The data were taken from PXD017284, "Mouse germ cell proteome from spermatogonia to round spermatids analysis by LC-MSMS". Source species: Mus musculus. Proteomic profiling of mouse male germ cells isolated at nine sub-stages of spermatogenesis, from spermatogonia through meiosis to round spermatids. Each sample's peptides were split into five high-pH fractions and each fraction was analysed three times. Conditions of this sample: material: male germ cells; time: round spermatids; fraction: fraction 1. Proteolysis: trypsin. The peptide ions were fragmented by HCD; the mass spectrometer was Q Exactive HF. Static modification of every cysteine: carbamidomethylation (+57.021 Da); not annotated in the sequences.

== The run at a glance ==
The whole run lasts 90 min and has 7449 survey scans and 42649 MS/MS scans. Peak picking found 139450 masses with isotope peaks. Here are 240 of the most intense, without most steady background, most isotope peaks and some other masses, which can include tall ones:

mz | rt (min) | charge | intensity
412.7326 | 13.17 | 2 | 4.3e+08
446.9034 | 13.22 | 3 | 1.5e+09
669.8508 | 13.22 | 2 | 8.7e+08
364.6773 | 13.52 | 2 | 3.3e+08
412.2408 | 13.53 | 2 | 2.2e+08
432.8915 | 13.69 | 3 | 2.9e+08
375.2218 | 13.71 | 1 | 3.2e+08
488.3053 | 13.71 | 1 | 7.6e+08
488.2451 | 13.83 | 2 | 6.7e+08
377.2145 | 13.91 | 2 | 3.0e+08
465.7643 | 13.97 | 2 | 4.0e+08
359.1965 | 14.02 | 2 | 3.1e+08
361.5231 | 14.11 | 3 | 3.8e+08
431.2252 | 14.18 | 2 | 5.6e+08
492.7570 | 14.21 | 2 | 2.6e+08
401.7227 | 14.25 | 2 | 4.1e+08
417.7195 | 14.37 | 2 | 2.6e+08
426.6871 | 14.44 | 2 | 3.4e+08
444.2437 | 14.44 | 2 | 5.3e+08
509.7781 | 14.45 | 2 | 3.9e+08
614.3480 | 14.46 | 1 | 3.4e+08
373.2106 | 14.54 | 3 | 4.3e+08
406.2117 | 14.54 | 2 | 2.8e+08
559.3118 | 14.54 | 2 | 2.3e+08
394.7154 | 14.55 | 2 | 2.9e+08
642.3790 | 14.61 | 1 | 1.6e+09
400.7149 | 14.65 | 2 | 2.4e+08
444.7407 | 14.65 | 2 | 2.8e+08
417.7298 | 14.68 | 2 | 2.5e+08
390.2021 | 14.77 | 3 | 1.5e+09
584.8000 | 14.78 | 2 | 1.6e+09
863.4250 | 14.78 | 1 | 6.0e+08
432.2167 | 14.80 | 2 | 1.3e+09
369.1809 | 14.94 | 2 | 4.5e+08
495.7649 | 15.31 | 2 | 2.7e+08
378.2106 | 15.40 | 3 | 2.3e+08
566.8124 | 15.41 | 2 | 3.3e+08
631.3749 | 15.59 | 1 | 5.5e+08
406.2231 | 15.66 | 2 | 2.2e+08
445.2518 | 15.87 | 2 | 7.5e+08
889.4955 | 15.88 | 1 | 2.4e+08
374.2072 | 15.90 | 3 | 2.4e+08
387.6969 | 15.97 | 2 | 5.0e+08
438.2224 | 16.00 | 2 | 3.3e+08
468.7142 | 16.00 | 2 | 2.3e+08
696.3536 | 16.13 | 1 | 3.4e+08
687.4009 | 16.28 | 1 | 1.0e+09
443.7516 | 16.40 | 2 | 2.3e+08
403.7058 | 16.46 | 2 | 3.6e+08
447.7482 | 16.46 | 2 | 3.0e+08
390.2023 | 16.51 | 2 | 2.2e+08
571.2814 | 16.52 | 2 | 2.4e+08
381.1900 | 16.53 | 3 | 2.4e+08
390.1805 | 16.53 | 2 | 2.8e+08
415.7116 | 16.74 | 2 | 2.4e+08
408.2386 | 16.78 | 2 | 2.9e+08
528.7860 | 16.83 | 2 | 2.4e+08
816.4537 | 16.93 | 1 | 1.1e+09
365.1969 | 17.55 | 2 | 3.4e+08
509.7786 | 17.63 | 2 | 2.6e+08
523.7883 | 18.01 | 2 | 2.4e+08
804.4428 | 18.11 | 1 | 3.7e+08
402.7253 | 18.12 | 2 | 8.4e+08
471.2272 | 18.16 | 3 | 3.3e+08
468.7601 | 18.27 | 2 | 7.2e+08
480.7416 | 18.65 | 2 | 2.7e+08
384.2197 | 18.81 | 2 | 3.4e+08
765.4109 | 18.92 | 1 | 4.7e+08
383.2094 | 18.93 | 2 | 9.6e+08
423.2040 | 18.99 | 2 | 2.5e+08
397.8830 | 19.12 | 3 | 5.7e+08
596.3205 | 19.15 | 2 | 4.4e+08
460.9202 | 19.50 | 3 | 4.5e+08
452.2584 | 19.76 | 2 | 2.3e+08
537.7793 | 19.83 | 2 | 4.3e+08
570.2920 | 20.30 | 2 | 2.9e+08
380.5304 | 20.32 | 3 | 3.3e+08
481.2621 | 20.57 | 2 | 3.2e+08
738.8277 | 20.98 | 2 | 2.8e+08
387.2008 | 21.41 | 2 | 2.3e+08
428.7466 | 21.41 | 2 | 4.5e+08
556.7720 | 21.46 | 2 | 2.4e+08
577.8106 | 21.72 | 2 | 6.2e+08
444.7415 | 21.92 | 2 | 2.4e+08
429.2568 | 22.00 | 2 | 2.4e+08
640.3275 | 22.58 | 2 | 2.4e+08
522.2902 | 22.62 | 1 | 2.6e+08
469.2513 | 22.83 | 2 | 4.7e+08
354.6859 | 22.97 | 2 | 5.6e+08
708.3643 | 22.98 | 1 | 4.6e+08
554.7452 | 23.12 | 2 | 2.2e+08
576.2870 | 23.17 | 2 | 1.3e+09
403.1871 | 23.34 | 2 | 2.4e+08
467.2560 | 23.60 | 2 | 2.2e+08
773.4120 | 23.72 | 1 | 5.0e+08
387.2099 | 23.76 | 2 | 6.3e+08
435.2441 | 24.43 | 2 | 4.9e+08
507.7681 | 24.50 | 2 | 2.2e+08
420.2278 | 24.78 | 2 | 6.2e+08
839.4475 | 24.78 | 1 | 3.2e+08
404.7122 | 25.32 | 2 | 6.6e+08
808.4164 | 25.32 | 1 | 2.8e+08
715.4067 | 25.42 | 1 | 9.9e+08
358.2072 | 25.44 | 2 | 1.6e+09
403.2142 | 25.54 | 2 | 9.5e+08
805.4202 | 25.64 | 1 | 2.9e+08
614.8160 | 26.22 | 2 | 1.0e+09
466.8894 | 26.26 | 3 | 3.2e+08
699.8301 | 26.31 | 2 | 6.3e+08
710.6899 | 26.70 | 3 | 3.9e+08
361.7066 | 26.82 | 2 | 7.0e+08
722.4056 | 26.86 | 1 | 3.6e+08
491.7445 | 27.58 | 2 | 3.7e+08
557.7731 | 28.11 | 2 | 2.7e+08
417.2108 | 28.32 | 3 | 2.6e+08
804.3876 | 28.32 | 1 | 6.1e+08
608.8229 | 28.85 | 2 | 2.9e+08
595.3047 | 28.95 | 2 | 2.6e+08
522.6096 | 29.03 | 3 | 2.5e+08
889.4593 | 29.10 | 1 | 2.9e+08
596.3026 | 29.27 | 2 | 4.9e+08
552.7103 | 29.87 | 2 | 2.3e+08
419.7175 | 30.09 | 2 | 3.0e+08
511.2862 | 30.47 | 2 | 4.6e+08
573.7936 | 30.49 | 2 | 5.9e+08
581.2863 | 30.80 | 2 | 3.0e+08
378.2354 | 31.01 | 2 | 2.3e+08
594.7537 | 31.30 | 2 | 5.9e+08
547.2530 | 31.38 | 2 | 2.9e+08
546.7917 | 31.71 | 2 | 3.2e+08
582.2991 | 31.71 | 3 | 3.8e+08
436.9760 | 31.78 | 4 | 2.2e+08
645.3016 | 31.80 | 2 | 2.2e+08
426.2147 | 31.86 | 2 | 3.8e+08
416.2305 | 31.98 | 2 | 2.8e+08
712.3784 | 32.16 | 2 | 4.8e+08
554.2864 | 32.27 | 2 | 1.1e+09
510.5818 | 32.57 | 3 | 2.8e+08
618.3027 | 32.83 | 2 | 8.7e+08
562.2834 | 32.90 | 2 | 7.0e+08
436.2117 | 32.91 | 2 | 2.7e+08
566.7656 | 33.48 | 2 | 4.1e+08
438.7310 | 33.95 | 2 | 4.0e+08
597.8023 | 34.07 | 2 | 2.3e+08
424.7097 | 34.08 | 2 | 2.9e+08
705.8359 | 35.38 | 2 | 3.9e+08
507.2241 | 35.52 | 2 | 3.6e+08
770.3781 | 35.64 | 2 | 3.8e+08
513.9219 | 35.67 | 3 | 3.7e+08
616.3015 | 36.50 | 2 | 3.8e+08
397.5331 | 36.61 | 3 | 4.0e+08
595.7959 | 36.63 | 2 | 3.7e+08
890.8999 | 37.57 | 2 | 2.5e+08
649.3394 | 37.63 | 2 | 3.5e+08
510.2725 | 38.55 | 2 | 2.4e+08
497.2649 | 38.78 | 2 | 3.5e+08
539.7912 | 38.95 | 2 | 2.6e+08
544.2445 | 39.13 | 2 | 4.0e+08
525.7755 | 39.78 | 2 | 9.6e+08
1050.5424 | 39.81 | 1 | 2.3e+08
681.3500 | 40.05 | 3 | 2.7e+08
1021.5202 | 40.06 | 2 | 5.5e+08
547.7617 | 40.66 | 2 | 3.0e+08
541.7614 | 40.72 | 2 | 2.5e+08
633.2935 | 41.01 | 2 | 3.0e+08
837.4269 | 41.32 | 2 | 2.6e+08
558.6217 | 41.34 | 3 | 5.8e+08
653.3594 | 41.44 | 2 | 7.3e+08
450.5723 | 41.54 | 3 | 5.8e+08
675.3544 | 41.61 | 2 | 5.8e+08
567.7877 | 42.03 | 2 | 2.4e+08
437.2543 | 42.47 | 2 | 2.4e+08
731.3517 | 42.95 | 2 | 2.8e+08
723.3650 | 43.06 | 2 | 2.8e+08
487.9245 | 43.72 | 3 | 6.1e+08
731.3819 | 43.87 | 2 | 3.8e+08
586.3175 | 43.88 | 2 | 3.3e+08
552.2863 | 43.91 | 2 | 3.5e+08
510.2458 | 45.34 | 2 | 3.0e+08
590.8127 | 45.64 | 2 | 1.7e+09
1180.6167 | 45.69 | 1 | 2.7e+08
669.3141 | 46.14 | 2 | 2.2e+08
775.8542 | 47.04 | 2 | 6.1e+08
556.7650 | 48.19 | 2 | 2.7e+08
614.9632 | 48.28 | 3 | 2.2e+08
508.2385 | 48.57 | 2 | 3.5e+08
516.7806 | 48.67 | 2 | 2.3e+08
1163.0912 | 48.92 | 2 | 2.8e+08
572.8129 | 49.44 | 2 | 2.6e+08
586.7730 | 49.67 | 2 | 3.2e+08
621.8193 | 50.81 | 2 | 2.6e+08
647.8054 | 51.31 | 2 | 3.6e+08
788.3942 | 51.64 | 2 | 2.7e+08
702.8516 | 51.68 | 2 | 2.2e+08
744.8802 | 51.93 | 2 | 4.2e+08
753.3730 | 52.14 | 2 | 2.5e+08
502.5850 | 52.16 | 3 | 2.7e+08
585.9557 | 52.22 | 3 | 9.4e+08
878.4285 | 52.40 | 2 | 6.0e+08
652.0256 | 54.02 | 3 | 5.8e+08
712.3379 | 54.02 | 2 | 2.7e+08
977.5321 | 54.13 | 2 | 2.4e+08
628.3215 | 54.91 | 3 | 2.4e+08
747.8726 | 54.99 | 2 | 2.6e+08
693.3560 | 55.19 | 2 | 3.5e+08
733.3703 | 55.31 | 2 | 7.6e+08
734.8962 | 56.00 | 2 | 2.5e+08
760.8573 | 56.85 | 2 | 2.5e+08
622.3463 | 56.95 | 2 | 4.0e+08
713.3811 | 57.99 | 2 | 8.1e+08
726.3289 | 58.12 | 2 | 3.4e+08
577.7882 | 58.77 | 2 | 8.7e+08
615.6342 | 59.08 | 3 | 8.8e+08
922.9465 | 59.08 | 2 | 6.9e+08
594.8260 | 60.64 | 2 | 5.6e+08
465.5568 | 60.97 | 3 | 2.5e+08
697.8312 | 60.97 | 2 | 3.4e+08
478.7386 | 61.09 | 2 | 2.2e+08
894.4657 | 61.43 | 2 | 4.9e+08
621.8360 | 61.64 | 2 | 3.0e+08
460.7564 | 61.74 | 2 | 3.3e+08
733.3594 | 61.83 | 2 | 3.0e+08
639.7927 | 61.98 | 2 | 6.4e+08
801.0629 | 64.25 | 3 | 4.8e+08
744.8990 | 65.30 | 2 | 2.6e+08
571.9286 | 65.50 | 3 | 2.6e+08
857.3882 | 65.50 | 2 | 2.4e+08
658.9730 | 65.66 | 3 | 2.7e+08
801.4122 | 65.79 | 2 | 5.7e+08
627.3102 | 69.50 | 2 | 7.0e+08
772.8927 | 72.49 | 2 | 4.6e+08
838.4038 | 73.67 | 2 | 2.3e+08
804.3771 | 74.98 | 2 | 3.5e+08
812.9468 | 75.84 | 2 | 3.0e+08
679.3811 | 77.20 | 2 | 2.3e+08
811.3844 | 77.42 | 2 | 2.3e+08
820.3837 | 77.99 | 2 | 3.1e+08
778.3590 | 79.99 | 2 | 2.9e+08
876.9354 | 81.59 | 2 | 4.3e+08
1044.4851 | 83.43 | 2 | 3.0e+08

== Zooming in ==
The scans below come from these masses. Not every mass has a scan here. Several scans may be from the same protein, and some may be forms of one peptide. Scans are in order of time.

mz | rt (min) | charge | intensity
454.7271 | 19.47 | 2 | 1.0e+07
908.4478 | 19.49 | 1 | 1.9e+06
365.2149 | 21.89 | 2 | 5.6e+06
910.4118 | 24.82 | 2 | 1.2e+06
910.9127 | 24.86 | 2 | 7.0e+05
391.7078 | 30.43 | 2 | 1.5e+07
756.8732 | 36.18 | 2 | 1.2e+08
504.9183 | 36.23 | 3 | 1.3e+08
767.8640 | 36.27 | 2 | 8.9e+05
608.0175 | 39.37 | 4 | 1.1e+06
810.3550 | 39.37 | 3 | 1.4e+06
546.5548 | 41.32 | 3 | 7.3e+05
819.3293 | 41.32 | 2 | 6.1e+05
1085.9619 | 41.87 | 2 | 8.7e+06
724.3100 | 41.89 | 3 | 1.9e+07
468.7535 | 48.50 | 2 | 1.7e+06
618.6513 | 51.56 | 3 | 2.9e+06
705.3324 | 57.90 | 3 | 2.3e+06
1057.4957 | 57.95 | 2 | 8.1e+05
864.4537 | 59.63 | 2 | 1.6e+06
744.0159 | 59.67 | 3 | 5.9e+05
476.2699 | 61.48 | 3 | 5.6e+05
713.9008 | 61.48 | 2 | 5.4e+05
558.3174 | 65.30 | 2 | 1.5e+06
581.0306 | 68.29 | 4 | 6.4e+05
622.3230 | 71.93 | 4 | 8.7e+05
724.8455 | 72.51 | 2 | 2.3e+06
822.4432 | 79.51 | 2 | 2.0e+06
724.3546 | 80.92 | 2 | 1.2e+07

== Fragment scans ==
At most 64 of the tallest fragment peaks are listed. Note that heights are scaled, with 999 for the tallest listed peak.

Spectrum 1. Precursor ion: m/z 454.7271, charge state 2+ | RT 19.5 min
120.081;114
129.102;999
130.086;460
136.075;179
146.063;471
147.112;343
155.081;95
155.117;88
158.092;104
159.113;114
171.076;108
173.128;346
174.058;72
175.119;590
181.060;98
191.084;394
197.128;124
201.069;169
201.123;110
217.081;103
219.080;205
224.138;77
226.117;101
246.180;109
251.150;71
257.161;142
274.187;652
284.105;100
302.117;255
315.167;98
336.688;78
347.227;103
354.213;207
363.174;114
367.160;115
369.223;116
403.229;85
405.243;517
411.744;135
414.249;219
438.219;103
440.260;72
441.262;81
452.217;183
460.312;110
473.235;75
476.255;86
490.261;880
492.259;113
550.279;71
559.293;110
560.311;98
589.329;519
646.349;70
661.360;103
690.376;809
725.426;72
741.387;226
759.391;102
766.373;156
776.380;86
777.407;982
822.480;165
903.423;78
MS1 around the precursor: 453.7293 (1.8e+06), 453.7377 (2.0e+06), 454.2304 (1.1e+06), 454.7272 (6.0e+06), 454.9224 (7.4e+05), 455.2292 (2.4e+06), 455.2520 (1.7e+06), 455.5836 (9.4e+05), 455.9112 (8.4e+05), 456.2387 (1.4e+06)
Fragment ions:
175.119 → y1
274.187 → y2
403.229 → y3
490.261 → y4
589.329 → y5
690.376 → y6
777.407 → y7
219.080 → b2
158.092 → y1-NH3
257.161 → y2-NH3
473.235 → y4-NH3
336.688 → y6-H2O++
759.391 → y7-H2O
201.069 → b2-H2O
302.117 → b3-H2O
191.084 → a2
173.128 → internal TV-CO
201.123 → internal TV
217.081 → internal SE
First choice: MSTVSEVR 0.99

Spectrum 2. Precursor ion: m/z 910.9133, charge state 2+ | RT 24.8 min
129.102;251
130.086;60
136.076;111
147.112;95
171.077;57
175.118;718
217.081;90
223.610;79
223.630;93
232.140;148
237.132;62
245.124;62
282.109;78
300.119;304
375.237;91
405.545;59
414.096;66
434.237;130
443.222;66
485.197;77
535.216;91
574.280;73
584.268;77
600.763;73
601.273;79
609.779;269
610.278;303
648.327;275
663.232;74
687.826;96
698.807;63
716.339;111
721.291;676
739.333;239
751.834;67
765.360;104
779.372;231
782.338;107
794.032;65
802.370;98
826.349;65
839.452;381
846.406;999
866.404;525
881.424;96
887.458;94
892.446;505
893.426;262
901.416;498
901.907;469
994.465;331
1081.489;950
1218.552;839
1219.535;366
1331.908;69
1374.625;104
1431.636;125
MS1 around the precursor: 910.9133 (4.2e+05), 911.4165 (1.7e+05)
Fragment ions:
175.118 → y1
375.237 → y3
648.327 → y6
779.372 → y7
866.404 → y8
994.465 → y9
1081.489 → y10
1218.552 → y11
609.779 → y11++
1374.625 → y13
687.826 → y13++
1431.636 → y14
716.339 → y14++
802.370 → y16++
217.081 → b2
739.333 → b8
245.124 → y2-NH3
574.280 → y5-NH3
600.763 → y11-H2O++
601.273 → y11-NH3++
300.119 → b3-H2O
485.197 → b6-H2O
584.268 → b7-H2O
901.416 → parent-H2O++
901.907 → parent-NH3++
237.132 → internal VH
610.278 → y11++ iso1
First choice: ESTAGGVHSQSMGSELSR as its M+1 isotope 0.99

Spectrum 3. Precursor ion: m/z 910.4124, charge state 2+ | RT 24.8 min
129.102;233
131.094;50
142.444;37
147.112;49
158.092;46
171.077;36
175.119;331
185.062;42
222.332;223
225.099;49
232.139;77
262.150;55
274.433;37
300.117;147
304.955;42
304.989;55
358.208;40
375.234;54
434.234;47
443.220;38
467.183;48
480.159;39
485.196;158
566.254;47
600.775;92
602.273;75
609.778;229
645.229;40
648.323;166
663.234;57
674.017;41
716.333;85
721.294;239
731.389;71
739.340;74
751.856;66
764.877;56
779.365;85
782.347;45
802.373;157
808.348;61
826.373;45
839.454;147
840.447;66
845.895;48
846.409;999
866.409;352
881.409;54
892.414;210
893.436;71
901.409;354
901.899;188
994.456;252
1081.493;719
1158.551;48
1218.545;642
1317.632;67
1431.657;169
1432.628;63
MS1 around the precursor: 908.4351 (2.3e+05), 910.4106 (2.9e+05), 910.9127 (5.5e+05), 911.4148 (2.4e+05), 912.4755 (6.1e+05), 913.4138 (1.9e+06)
Fragment ions:
175.119 → y1
262.150 → y2
375.234 → y3
648.323 → y6
779.365 → y7
866.409 → y8
994.456 → y9
1081.493 → y10
1218.545 → y11
609.778 → y11++
1317.632 → y12
1431.657 → y14
716.333 → y14++
751.856 → y15++
802.373 → y16++
845.895 → y17++
602.273 → b7
739.340 → b8
826.373 → b9
158.092 → y1-NH3
358.208 → y3-NH3
600.775 → y11-H2O++
300.117 → b3-H2O
485.196 → b6-H2O
808.348 → b9-H2O
901.409 → parent-H2O++
901.899 → parent-NH3++
225.099 → internal HS
First choice: ESTAGGVHSQSMGSELSR 0.99

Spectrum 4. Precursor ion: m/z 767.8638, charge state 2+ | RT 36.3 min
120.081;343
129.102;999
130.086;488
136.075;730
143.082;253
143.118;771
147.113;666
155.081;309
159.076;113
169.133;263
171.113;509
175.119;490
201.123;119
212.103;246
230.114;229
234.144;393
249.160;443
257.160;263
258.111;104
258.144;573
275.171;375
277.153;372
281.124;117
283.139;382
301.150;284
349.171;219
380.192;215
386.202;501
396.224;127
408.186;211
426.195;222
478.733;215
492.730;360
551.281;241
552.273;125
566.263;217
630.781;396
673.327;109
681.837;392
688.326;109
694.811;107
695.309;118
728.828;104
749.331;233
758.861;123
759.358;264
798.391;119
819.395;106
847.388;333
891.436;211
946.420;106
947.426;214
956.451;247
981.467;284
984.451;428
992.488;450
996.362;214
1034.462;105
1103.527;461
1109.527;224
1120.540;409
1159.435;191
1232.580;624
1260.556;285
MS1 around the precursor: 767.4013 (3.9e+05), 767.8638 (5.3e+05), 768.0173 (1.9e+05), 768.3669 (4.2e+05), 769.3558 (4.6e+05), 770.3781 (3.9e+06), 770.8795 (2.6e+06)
Fragment ions: -
First choice: unassigned

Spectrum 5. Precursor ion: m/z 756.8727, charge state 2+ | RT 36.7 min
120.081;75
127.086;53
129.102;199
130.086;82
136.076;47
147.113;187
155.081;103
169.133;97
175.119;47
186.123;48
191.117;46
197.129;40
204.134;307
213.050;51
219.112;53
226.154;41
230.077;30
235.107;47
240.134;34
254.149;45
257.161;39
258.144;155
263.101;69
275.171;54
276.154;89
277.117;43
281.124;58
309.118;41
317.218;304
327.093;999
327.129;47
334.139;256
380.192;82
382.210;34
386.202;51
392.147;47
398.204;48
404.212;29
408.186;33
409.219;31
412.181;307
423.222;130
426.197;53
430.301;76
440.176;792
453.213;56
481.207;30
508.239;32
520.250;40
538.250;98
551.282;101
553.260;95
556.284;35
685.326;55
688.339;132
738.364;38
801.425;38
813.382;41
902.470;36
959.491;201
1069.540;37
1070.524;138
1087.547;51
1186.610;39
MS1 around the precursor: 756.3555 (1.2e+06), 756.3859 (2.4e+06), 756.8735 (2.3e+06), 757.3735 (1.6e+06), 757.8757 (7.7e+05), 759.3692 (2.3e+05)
Fragment ions:
147.113 → y1
275.171 → y2
404.212 → y3
551.282 → y4
688.339 → y5
801.425 → y6
902.470 → y7
959.491 → y8
1087.547 → y9
1186.610 → y10
230.077 → b3
327.129 → b4
426.197 → b5
129.102 → y1-H2O
130.086 → y1-NH3
257.161 → y2-H2O
258.144 → y2-NH3
386.202 → y3-H2O
1069.540 → y9-H2O
1070.524 → y9-NH3
309.118 → b4-H2O
408.186 → b5-H2O
398.204 → a5
254.149 → internal GPV
382.210 → internal GPVQ
409.219 → internal GTIH
120.081 → imm F
First choice: GDGPVQGTIHFEQK 0.99

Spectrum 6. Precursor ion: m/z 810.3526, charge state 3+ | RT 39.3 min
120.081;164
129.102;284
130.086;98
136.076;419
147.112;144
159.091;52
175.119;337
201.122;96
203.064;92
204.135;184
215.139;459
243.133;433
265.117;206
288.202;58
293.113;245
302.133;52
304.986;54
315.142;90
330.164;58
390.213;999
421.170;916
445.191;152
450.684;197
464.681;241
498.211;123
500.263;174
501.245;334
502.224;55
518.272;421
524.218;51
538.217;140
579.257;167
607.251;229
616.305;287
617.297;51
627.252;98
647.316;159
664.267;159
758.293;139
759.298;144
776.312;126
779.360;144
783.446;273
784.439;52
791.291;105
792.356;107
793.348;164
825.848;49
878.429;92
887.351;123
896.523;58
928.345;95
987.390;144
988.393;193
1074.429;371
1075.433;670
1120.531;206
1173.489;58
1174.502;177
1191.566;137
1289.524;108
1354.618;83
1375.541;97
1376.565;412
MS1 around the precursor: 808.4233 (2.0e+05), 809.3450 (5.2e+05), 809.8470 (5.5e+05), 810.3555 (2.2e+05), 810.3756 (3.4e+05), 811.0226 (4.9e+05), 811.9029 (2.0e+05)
Fragment ions:
175.119 → y1
616.305 → y6
779.360 → y7
878.429 → y8
1120.531 → y11
1191.566 → y12
1354.618 → y13
502.224 → b4
791.291 → b6
928.345 → b7
464.681 → b7++
1075.433 → b8
538.217 → b8++
776.312 → b13++
825.848 → b14++
501.245 → y5-H2O
120.081 → imm F
136.076 → imm Y
First choice: TREN(+0.98)ECHFYAGGQVYPGEASR 0.95

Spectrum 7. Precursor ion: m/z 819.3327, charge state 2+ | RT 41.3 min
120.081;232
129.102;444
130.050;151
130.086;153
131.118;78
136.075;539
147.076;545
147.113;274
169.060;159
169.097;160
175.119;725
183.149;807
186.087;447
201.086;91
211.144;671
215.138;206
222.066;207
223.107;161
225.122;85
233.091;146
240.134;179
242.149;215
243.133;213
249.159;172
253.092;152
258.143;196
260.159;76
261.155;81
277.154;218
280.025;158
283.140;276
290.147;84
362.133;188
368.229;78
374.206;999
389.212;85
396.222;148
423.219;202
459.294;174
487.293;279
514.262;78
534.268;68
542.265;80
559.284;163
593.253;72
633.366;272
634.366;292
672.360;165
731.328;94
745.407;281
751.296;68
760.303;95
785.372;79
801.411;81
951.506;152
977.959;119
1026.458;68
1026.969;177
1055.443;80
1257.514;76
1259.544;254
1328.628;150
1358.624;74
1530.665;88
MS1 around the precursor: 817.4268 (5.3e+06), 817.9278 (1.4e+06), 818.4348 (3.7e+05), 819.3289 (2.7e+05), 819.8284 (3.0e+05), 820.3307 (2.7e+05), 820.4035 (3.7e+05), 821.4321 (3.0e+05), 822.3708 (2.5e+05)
Fragment ions:
147.113 → y1
261.155 → y2
534.268 → y4
1055.443 → y8
1257.514 → y10
129.102 → y1-H2O
130.086 → y1-NH3
233.091 → b2-H2O
362.133 → b3-H2O
223.107 → a2
136.075 → imm Y
First choice: YSEMANDYECLNK as its M+1 isotope 0.90

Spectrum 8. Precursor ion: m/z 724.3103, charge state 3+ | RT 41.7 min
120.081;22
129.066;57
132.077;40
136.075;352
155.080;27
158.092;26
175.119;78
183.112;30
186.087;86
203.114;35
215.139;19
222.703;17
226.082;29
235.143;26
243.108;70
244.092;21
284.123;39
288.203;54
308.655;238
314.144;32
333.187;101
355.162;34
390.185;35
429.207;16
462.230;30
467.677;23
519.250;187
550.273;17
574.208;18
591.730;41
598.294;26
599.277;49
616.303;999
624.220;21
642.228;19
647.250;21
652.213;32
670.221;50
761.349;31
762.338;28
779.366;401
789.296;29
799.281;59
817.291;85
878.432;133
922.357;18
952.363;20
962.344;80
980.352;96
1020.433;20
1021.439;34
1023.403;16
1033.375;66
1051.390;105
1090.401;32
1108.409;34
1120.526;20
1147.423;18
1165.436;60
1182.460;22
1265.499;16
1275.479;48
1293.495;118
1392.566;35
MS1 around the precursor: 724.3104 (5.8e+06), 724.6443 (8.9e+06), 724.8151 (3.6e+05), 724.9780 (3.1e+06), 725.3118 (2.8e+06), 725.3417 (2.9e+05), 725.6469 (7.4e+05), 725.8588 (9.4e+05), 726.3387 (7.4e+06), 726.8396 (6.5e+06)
Compared with scan 6, the neutral mass is about 258.13 Da lighter. The peaks in common include that scan's y1, y6, y7, y8 and y11. Shifted by that mass, divided by the ion's charge: that scan's b4 to 244.092 (b2 here), b7 to 670.221 (b5 here), b8 to 817.291 (b6 here), b13++ to 647.250 (b11++ here).
Fragment ions:
175.119 → y1
333.187 → y3
462.230 → y4
519.250 → y5
616.303 → y6
308.655 → y6++
779.366 → y7
390.185 → y7++
878.432 → y8
1120.526 → y11
1021.439 → y18++
244.092 → b2
670.221 → b5
817.291 → b6
980.352 → b7
1051.390 → b8
1108.409 → b9
1165.436 → b10
1293.495 → b11
647.250 → b11++
1392.566 → b12
158.092 → y1-NH3
598.294 → y6-H2O
599.277 → y6-NH3
761.349 → y7-H2O
762.338 → y7-NH3
226.082 → b2-H2O
652.213 → b5-H2O
799.281 → b6-H2O
962.344 → b7-H2O
1033.375 → b8-H2O
1090.401 → b9-H2O
1147.423 → b10-H2O
574.208 → b10-H2O++
1275.479 → b11-H2O
642.228 → a5
789.296 → a6
952.363 → a7
1265.499 → a11
129.066 → internal AG
155.080 → internal PG
186.087 → internal GQ
243.108 → internal GGQ
284.123 → internal PGE
314.144 → internal AGGQ
355.162 → internal PGEA
120.081 → imm F
136.075 → imm Y
First choice: ENECHFYAGGQVYPGEASR 0.99

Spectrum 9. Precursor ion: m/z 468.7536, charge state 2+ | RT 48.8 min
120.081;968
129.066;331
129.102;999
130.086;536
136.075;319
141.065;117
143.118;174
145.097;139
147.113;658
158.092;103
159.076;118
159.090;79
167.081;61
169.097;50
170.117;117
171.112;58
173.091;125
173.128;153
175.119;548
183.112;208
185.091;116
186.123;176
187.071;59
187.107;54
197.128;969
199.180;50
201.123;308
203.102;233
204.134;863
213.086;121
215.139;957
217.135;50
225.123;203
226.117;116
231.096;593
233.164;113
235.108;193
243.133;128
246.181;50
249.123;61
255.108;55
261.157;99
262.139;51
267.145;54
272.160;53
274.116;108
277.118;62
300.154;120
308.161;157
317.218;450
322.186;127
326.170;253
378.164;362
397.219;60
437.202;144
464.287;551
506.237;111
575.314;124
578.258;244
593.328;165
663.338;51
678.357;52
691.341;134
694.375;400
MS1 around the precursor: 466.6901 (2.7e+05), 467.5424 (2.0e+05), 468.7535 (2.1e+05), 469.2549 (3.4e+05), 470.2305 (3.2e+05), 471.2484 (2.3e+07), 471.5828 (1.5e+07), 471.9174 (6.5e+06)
Fragment ions:
147.113 → y1
204.134 → y2
317.218 → y3
464.287 → y4
593.328 → y5
694.375 → y6
243.133 → b2
129.102 → y1-H2O
130.086 → y1-NH3
186.123 → y2-H2O
187.107 → y2-NH3
575.314 → y5-H2O
225.123 → b2-H2O
326.170 → b3-H2O
215.139 → a2
143.118 → internal LG-CO
171.112 → internal LG
203.102 → internal TE-CO
213.086 → internal TE-H2O
231.096 → internal TE
233.164 → internal FL-CO
249.123 → internal EF-CO
261.157 → internal FL
277.118 → internal EF
378.164 → internal TEF
120.081 → imm F
First choice: EITEFLGK 0.99

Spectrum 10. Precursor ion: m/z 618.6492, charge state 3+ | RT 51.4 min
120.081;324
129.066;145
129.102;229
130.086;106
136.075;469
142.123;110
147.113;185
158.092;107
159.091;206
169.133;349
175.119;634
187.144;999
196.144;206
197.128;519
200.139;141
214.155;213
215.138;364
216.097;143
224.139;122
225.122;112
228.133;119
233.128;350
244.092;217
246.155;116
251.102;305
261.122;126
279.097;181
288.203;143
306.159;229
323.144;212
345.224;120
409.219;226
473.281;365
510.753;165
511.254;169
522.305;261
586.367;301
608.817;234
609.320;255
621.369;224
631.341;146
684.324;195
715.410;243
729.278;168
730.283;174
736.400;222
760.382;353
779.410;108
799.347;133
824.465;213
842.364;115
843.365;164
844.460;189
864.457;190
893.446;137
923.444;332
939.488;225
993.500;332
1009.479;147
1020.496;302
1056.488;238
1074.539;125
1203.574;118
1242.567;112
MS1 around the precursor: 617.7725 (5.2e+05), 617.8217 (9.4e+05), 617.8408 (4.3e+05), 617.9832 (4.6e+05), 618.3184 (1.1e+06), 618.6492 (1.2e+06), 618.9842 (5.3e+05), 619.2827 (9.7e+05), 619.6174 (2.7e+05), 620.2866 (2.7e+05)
Fragment ions:
175.119 → y1
246.155 → y2
473.281 → y4
586.367 → y5
715.410 → y6
844.460 → y7
1074.539 → y9
1203.574 → y10
215.138 → b2
779.410 → b7
1009.479 → b9
158.092 → y1-NH3
197.128 → b2-H2O
187.144 → a2
323.144 → internal ANH
First choice: TLANHLETEEELNLAR as its M+1 isotope 0.99

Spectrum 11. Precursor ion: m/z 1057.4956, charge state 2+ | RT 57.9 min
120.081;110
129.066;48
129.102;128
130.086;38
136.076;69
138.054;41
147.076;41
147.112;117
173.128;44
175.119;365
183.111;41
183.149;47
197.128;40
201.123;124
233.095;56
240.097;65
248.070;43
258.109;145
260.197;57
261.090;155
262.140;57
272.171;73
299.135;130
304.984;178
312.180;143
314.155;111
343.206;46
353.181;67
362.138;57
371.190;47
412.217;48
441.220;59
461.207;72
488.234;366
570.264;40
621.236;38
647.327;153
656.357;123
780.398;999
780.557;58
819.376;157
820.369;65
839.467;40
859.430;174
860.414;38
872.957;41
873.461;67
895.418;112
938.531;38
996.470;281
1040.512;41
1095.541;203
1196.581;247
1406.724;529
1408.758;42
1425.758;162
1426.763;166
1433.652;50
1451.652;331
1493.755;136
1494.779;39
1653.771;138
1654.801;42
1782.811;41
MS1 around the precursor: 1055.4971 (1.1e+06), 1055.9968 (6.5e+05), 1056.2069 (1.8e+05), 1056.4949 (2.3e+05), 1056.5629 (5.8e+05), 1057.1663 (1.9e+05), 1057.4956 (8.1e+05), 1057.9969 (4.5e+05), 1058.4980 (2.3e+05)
Fragment ions:
175.119 → y1
312.180 → y2
441.220 → y3
570.264 → y4
780.398 → y6
895.418 → y7
996.470 → y8
1095.541 → y9
1196.581 → y10
1406.724 → y12
1493.755 → y13
201.123 → b2
461.207 → b4
621.236 → b5
183.111 → b2-H2O
314.155 → b3-H2O
173.128 → a2
233.095 → internal TM
248.070 → internal CS
261.090 → internal ME
362.138 → internal TME
First choice: VTMECSPLTVTDPIEEHR 0.99

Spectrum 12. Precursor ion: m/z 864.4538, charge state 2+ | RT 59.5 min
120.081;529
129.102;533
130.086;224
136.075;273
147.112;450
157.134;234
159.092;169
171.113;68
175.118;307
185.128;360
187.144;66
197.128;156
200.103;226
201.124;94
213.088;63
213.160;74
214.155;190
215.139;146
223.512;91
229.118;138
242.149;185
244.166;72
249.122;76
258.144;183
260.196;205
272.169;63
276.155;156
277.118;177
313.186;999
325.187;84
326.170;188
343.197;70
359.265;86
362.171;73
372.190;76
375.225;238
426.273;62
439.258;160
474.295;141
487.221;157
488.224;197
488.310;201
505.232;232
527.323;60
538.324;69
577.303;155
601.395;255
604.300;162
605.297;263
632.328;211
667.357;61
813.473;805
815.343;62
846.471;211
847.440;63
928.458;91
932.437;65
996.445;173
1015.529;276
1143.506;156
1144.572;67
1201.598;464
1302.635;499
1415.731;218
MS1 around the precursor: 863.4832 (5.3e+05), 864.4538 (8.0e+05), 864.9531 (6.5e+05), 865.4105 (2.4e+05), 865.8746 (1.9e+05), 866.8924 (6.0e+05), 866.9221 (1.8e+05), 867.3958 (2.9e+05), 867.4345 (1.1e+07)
Fragment ions:
147.112 → y1
276.155 → y2
375.225 → y3
488.310 → y4
601.395 → y5
813.473 → y7
1015.529 → y9
1144.572 → y10
1201.598 → y11
1302.635 → y12
1415.731 → y13
185.128 → b2
313.186 → b3
426.273 → b4
527.323 → b5
129.102 → y1-H2O
130.086 → y1-NH3
258.144 → y2-H2O
157.134 → a2
187.144 → internal LT-CO
197.128 → internal LT-H2O
200.103 → internal AQ
201.124 → internal DL-CO
213.088 → internal DP
213.160 → internal LV
214.155 → internal QL-CO
215.139 → internal LT
229.118 → internal DL
242.149 → internal QL
325.187 → internal QLT-H2O
326.170 → internal PDL
343.197 → internal QLT
439.258 → internal PDLL
538.324 → internal PDLLV
First choice: LAQLTGESDPDLLVEK 0.99

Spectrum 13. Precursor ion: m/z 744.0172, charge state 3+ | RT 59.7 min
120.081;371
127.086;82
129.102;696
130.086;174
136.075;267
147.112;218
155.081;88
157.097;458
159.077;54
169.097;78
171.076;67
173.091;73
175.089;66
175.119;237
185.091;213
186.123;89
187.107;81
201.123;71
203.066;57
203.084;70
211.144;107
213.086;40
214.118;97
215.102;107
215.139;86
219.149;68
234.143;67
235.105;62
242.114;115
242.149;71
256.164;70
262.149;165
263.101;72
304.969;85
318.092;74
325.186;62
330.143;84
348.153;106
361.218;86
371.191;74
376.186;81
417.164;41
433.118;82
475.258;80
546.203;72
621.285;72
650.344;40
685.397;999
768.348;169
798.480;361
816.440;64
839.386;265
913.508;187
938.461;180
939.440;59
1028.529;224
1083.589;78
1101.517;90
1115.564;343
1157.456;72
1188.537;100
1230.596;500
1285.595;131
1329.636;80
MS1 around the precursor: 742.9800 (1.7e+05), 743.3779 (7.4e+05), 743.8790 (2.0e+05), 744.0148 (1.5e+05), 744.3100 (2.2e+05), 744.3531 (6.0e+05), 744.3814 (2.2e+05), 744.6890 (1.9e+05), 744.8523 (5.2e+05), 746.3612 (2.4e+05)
Fragment ions: -
First choice: no peptide assigned

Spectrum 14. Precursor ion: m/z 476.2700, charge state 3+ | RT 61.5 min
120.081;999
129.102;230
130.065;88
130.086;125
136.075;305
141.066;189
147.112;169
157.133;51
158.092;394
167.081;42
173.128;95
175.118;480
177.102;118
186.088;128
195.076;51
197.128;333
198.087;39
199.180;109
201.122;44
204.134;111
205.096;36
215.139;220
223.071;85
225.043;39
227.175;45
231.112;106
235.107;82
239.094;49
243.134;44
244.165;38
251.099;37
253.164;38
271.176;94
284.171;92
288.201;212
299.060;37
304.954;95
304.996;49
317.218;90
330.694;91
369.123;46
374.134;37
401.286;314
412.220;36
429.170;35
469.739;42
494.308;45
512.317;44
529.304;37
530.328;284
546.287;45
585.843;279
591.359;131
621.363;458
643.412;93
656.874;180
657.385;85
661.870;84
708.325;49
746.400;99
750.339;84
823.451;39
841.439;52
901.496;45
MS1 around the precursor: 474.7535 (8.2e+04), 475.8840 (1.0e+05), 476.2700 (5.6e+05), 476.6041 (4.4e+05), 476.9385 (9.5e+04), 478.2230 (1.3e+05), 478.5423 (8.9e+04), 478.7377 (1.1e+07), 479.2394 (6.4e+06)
Fragment ions:
175.118 → y1
288.201 → y2
401.286 → y3
530.328 → y4
643.412 → y5
901.496 → y7
529.304 → y8++
585.843 → y9++
621.363 → y10++
656.874 → y11++
186.088 → b2
271.176 → y2-NH3
512.317 → y4-H2O
158.092 → a2
First choice: NAALREELELLR 0.99

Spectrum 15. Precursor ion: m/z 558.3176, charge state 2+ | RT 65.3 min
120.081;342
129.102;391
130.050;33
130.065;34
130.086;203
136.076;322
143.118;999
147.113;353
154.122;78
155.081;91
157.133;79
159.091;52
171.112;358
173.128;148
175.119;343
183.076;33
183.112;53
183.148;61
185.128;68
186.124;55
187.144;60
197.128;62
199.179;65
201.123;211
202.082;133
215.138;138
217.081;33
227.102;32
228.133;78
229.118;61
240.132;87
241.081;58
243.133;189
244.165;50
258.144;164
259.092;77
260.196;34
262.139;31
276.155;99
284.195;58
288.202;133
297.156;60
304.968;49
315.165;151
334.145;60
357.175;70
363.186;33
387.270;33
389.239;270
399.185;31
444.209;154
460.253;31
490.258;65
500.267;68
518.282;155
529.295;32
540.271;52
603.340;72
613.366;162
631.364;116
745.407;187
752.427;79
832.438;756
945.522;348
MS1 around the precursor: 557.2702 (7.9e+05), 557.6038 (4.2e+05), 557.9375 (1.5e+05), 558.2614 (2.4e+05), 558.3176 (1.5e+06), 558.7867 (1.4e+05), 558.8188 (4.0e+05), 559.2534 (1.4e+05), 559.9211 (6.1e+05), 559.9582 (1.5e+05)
Fragment ions:
147.113 → y1
276.155 → y2
389.239 → y3
518.282 → y4
631.364 → y5
745.407 → y6
832.438 → y7
945.522 → y8
171.112 → b2
284.195 → b3
129.102 → y1-H2O
130.086 → y1-NH3
258.144 → y2-H2O
500.267 → y4-H2O
143.118 → a2
173.128 → internal LS-CO
183.112 → internal LS-H2O
201.123 → internal LS
202.082 → internal SN
215.138 → internal LE-CO
228.133 → internal NL
243.133 → internal LE
297.156 → internal LSN-H2O
315.165 → internal LSN
357.175 → internal NLE
444.209 → internal SNLE
First choice: GLLSNLELEK 0.99

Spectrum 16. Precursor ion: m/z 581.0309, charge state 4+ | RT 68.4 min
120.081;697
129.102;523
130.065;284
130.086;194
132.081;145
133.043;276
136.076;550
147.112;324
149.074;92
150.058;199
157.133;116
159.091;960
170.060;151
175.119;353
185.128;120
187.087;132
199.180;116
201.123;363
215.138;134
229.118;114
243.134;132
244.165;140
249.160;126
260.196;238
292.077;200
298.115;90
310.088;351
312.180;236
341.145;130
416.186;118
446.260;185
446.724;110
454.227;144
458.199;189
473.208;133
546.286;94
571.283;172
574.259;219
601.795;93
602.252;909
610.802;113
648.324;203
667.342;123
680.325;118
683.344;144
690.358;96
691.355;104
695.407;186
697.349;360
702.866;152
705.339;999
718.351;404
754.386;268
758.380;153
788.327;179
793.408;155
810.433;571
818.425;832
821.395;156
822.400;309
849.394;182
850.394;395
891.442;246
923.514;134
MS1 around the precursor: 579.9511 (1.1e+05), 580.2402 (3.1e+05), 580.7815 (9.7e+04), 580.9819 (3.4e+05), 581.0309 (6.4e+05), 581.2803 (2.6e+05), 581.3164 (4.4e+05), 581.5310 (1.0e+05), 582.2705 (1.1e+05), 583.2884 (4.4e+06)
Fragment ions:
175.119 → y1
312.180 → y2
683.344 → y5
754.386 → y6
891.442 → y7
546.286 → y9++
610.802 → y10++
667.342 → y11++
702.866 → y12++
416.186 → b4
473.208 → b5
602.252 → b6
788.327 → b7
601.795 → y10-H2O++
758.380 → y13-NH3++
574.259 → a6
159.091 → imm W
First choice: RGSDGEWQALESLHAELEHR as its M+1 isotope 0.99

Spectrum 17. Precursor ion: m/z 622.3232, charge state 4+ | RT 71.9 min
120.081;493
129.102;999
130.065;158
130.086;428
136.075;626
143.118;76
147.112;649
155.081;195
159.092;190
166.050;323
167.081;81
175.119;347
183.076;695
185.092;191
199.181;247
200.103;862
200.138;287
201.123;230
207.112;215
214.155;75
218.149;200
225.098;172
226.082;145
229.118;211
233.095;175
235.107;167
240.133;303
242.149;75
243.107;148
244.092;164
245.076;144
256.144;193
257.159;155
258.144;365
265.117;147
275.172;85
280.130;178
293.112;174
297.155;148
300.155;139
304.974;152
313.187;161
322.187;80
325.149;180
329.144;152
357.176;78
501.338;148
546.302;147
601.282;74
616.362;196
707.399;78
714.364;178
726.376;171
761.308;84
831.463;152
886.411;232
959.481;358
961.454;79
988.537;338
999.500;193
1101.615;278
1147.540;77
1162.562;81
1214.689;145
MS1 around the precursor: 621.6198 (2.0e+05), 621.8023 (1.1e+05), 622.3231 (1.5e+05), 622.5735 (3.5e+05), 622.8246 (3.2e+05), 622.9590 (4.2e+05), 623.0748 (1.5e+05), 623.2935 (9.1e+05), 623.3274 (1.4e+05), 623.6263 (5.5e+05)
Fragment ions:
147.112 → y1
275.172 → y2
501.338 → y4
616.362 → y5
988.537 → y8
1101.615 → y9
1214.689 → y10
707.399 → y12++
200.103 → b2
329.144 → b3
129.102 → y1-H2O
130.086 → y1-NH3
257.159 → y2-H2O
258.144 → y2-NH3
183.076 → b2-NH3
313.187 → internal QLA
357.176 → internal DQL
First choice: AQEMEKDQLAQLLDEKDLLQK 0.99

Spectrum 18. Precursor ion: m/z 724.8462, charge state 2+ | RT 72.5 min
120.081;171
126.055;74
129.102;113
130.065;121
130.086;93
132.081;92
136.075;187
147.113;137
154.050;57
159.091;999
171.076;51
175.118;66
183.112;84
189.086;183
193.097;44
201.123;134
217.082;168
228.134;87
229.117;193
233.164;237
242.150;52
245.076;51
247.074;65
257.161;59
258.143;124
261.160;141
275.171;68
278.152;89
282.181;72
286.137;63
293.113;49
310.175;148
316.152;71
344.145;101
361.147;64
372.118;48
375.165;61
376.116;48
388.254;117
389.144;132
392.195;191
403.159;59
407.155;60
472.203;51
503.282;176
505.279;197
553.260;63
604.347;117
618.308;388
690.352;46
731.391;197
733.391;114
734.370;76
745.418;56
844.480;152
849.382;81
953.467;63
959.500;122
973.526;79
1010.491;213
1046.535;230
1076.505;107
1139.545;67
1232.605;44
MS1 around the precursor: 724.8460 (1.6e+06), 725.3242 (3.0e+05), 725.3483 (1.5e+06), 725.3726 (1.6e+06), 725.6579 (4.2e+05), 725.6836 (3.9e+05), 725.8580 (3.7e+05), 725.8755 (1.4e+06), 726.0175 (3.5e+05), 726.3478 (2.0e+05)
Fragment ions:
147.113 → y1
275.171 → y2
388.254 → y3
503.282 → y4
618.308 → y5
731.391 → y6
844.480 → y7
959.500 → y8
1046.535 → y9
1232.605 → y10
217.082 → b2
403.159 → b3
129.102 → y1-H2O
130.086 → y1-NH3
257.161 → y2-H2O
258.143 → y2-NH3
189.086 → a2
375.165 → a3
201.123 → internal DL-CO
229.117 → internal DL
242.150 → internal LQ
316.152 → internal SDL
344.145 → internal LN(+0.98)D
389.144 → internal WSD
472.203 → internal N(+0.98)DLQ
159.091 → imm W
First choice: SEWSDLLN(+0.98)DLQK 0.99

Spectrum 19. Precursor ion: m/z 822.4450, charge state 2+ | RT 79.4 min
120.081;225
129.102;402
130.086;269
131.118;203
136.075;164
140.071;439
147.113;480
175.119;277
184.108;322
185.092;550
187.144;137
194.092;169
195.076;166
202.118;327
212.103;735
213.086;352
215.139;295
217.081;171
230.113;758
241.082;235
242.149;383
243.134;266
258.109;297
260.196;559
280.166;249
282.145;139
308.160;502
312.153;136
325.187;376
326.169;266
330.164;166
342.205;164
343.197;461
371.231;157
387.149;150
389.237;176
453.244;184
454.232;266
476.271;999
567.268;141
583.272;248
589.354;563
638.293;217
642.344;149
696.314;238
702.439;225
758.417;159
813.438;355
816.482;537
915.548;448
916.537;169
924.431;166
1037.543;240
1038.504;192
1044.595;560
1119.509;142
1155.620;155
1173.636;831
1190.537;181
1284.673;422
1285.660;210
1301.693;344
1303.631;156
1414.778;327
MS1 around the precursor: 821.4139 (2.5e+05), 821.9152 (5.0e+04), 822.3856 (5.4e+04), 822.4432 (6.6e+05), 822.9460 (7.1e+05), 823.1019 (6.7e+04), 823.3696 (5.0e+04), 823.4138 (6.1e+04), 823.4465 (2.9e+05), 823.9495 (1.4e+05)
Fragment ions:
147.113 → y1
260.196 → y2
389.237 → y3
476.271 → y4
589.354 → y5
702.439 → y6
816.482 → y7
915.548 → y8
1044.595 → y9
1173.636 → y10
1301.693 → y11
1414.778 → y12
758.417 → y13++
230.113 → b2
343.197 → b3
129.102 → y1-H2O
130.086 → y1-NH3
371.231 → y3-H2O
1155.620 → y10-H2O
1284.673 → y11-NH3
642.344 → y11-H2O++
212.103 → b2-H2O
213.086 → b2-NH3
325.187 → b3-H2O
326.169 → b3-NH3
453.244 → b4-H2O
454.232 → b4-NH3
583.272 → b5-NH3
1038.504 → b9-NH3
202.118 → a2
813.438 → parent-H2O++
187.144 → internal TL-CO
215.139 → internal TL
217.081 → internal SE
242.149 → internal LQ
243.134 → internal EL
258.109 → internal QE
312.153 → internal LSE-H2O
330.164 → internal LSE
387.149 → internal QEE
First choice: QTLQEEVNLLSELK 0.99

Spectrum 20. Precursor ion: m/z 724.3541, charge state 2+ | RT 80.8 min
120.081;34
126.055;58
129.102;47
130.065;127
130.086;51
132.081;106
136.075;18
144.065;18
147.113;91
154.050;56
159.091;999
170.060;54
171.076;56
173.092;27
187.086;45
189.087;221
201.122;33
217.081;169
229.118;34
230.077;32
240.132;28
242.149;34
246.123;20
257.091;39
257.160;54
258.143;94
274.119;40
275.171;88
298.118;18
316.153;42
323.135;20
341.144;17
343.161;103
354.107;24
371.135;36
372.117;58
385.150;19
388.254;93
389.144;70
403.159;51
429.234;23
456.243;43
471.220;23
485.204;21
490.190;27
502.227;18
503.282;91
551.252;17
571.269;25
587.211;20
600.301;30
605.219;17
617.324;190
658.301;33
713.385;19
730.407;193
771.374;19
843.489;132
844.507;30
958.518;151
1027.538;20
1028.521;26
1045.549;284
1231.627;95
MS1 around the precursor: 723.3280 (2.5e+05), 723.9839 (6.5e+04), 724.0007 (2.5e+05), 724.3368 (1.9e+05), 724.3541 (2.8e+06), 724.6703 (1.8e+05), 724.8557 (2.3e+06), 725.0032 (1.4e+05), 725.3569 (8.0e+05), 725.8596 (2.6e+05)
Against scan 18, this peptide measures about 0.98 Da lighter. The peaks in common include scan 18's b2, b3, y1, y2, y3 and y4. Moved by the same mass: scan 18's y5 to 617.324, y6 to 730.407, y7 to 843.489, y8 to 958.518, y9 to 1045.549.
Fragment ions:
147.113 → y1
275.171 → y2
388.254 → y3
503.282 → y4
617.324 → y5
730.407 → y6
843.489 → y7
958.518 → y8
1045.549 → y9
1231.627 → y10
217.081 → b2
403.159 → b3
490.190 → b4
605.219 → b5
129.102 → y1-H2O
130.086 → y1-NH3
257.160 → y2-H2O
258.143 → y2-NH3
600.301 → y5-NH3
713.385 → y6-NH3
1027.538 → y9-H2O
1028.521 → y9-NH3
385.150 → b3-H2O
587.211 → b5-H2O
189.087 → a2
201.122 → internal DL-CO
229.118 → internal DL
230.077 → internal ND
242.149 → internal LQ
246.123 → internal WS-CO
274.119 → internal WS
343.161 → internal LND
371.135 → internal WSD-H2O
389.144 → internal WSD
429.234 → internal SDLL
456.243 → internal DLLN
471.220 → internal NDLQ
502.227 → internal WSDL
159.091 → imm W
First choice: SEWSDLLNDLQK 0.99

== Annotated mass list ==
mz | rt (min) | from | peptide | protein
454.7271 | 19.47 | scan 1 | MSTVSEVR | Kif2c
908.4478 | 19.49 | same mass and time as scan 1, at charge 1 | MSTVSEVR | Kif2c
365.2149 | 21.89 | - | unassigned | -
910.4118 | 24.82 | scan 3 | ESTAGGVHSQSMGSELSR | Odad1
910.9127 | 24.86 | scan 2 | ESTAGGVHSQSMGSELSR as its M+1 isotope | Odad1
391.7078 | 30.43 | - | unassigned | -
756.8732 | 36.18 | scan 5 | GDGPVQGTIHFEQK | Sod1
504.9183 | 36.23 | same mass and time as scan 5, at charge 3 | GDGPVQGTIHFEQK | Sod1
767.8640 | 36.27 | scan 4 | unassigned | -
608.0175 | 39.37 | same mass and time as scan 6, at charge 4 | TREN(+0.98)ECHFYAGGQVYPGEASR | Prdx4
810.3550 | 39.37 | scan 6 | TREN(+0.98)ECHFYAGGQVYPGEASR | Prdx4
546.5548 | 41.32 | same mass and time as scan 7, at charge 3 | YSEMANDYECLNK as its M+1 isotope | Cenpe
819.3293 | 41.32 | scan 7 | YSEMANDYECLNK as its M+1 isotope | Cenpe
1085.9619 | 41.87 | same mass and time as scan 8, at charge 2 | ENECHFYAGGQVYPGEASR | Prdx4
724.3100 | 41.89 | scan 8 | ENECHFYAGGQVYPGEASR | Prdx4
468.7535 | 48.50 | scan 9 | EITEFLGK | Cenpe
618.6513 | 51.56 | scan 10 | TLANHLETEEELNLAR as its M+1 isotope | Cenpe
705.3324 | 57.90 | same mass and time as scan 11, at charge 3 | VTMECSPLTVTDPIEEHR | Kif2c
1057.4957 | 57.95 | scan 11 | VTMECSPLTVTDPIEEHR | Kif2c
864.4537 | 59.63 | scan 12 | LAQLTGESDPDLLVEK | Odad1
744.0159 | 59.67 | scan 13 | unassigned | -
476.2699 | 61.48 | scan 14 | NAALREELELLR | Odad1
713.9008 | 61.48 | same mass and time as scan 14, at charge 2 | NAALREELELLR | Odad1
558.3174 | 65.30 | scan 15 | GLLSNLELEK | Cenpe
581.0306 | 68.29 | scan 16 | RGSDGEWQALESLHAELEHR as its M+1 isotope | Cenpe
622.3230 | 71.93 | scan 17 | AQEMEKDQLAQLLDEKDLLQK | Cenpe
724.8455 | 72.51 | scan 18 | SEWSDLLN(+0.98)DLQK | Pfkm
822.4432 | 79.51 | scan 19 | QTLQEEVNLLSELK | Cenpe
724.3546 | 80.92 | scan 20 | SEWSDLLNDLQK | Pfkm

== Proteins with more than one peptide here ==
- Scans 1 and 11: 2 peptides of Kinesin-like protein KIF2C (Kif2c, Q922S8). These scans cover residues 111-118 and 237-254 of its 721 residues.
- Scans 2, 3, 12 and 14: 3 peptides of Outer dynein arm-docking complex subunit 1 (Odad1, Q3UX62). These scans cover residues 137-148, 275-290 and 611-628 of its 658 residues.
- Scans 6 and 8: 2 peptides of Peroxiredoxin-4 (Prdx4, O08807). These scans cover residues 49-69 of its 274 residues.
- Scans 7, 9, 10, 15, 16, 17 and 19: 7 peptides of Centromere-associated protein E (Cenpe, Q6RT24). These scans cover residues 368-388, 711-720, 737-750, 813-832, 1369-1384, 1943-1955 and 2102-2109 of its 2474 residues.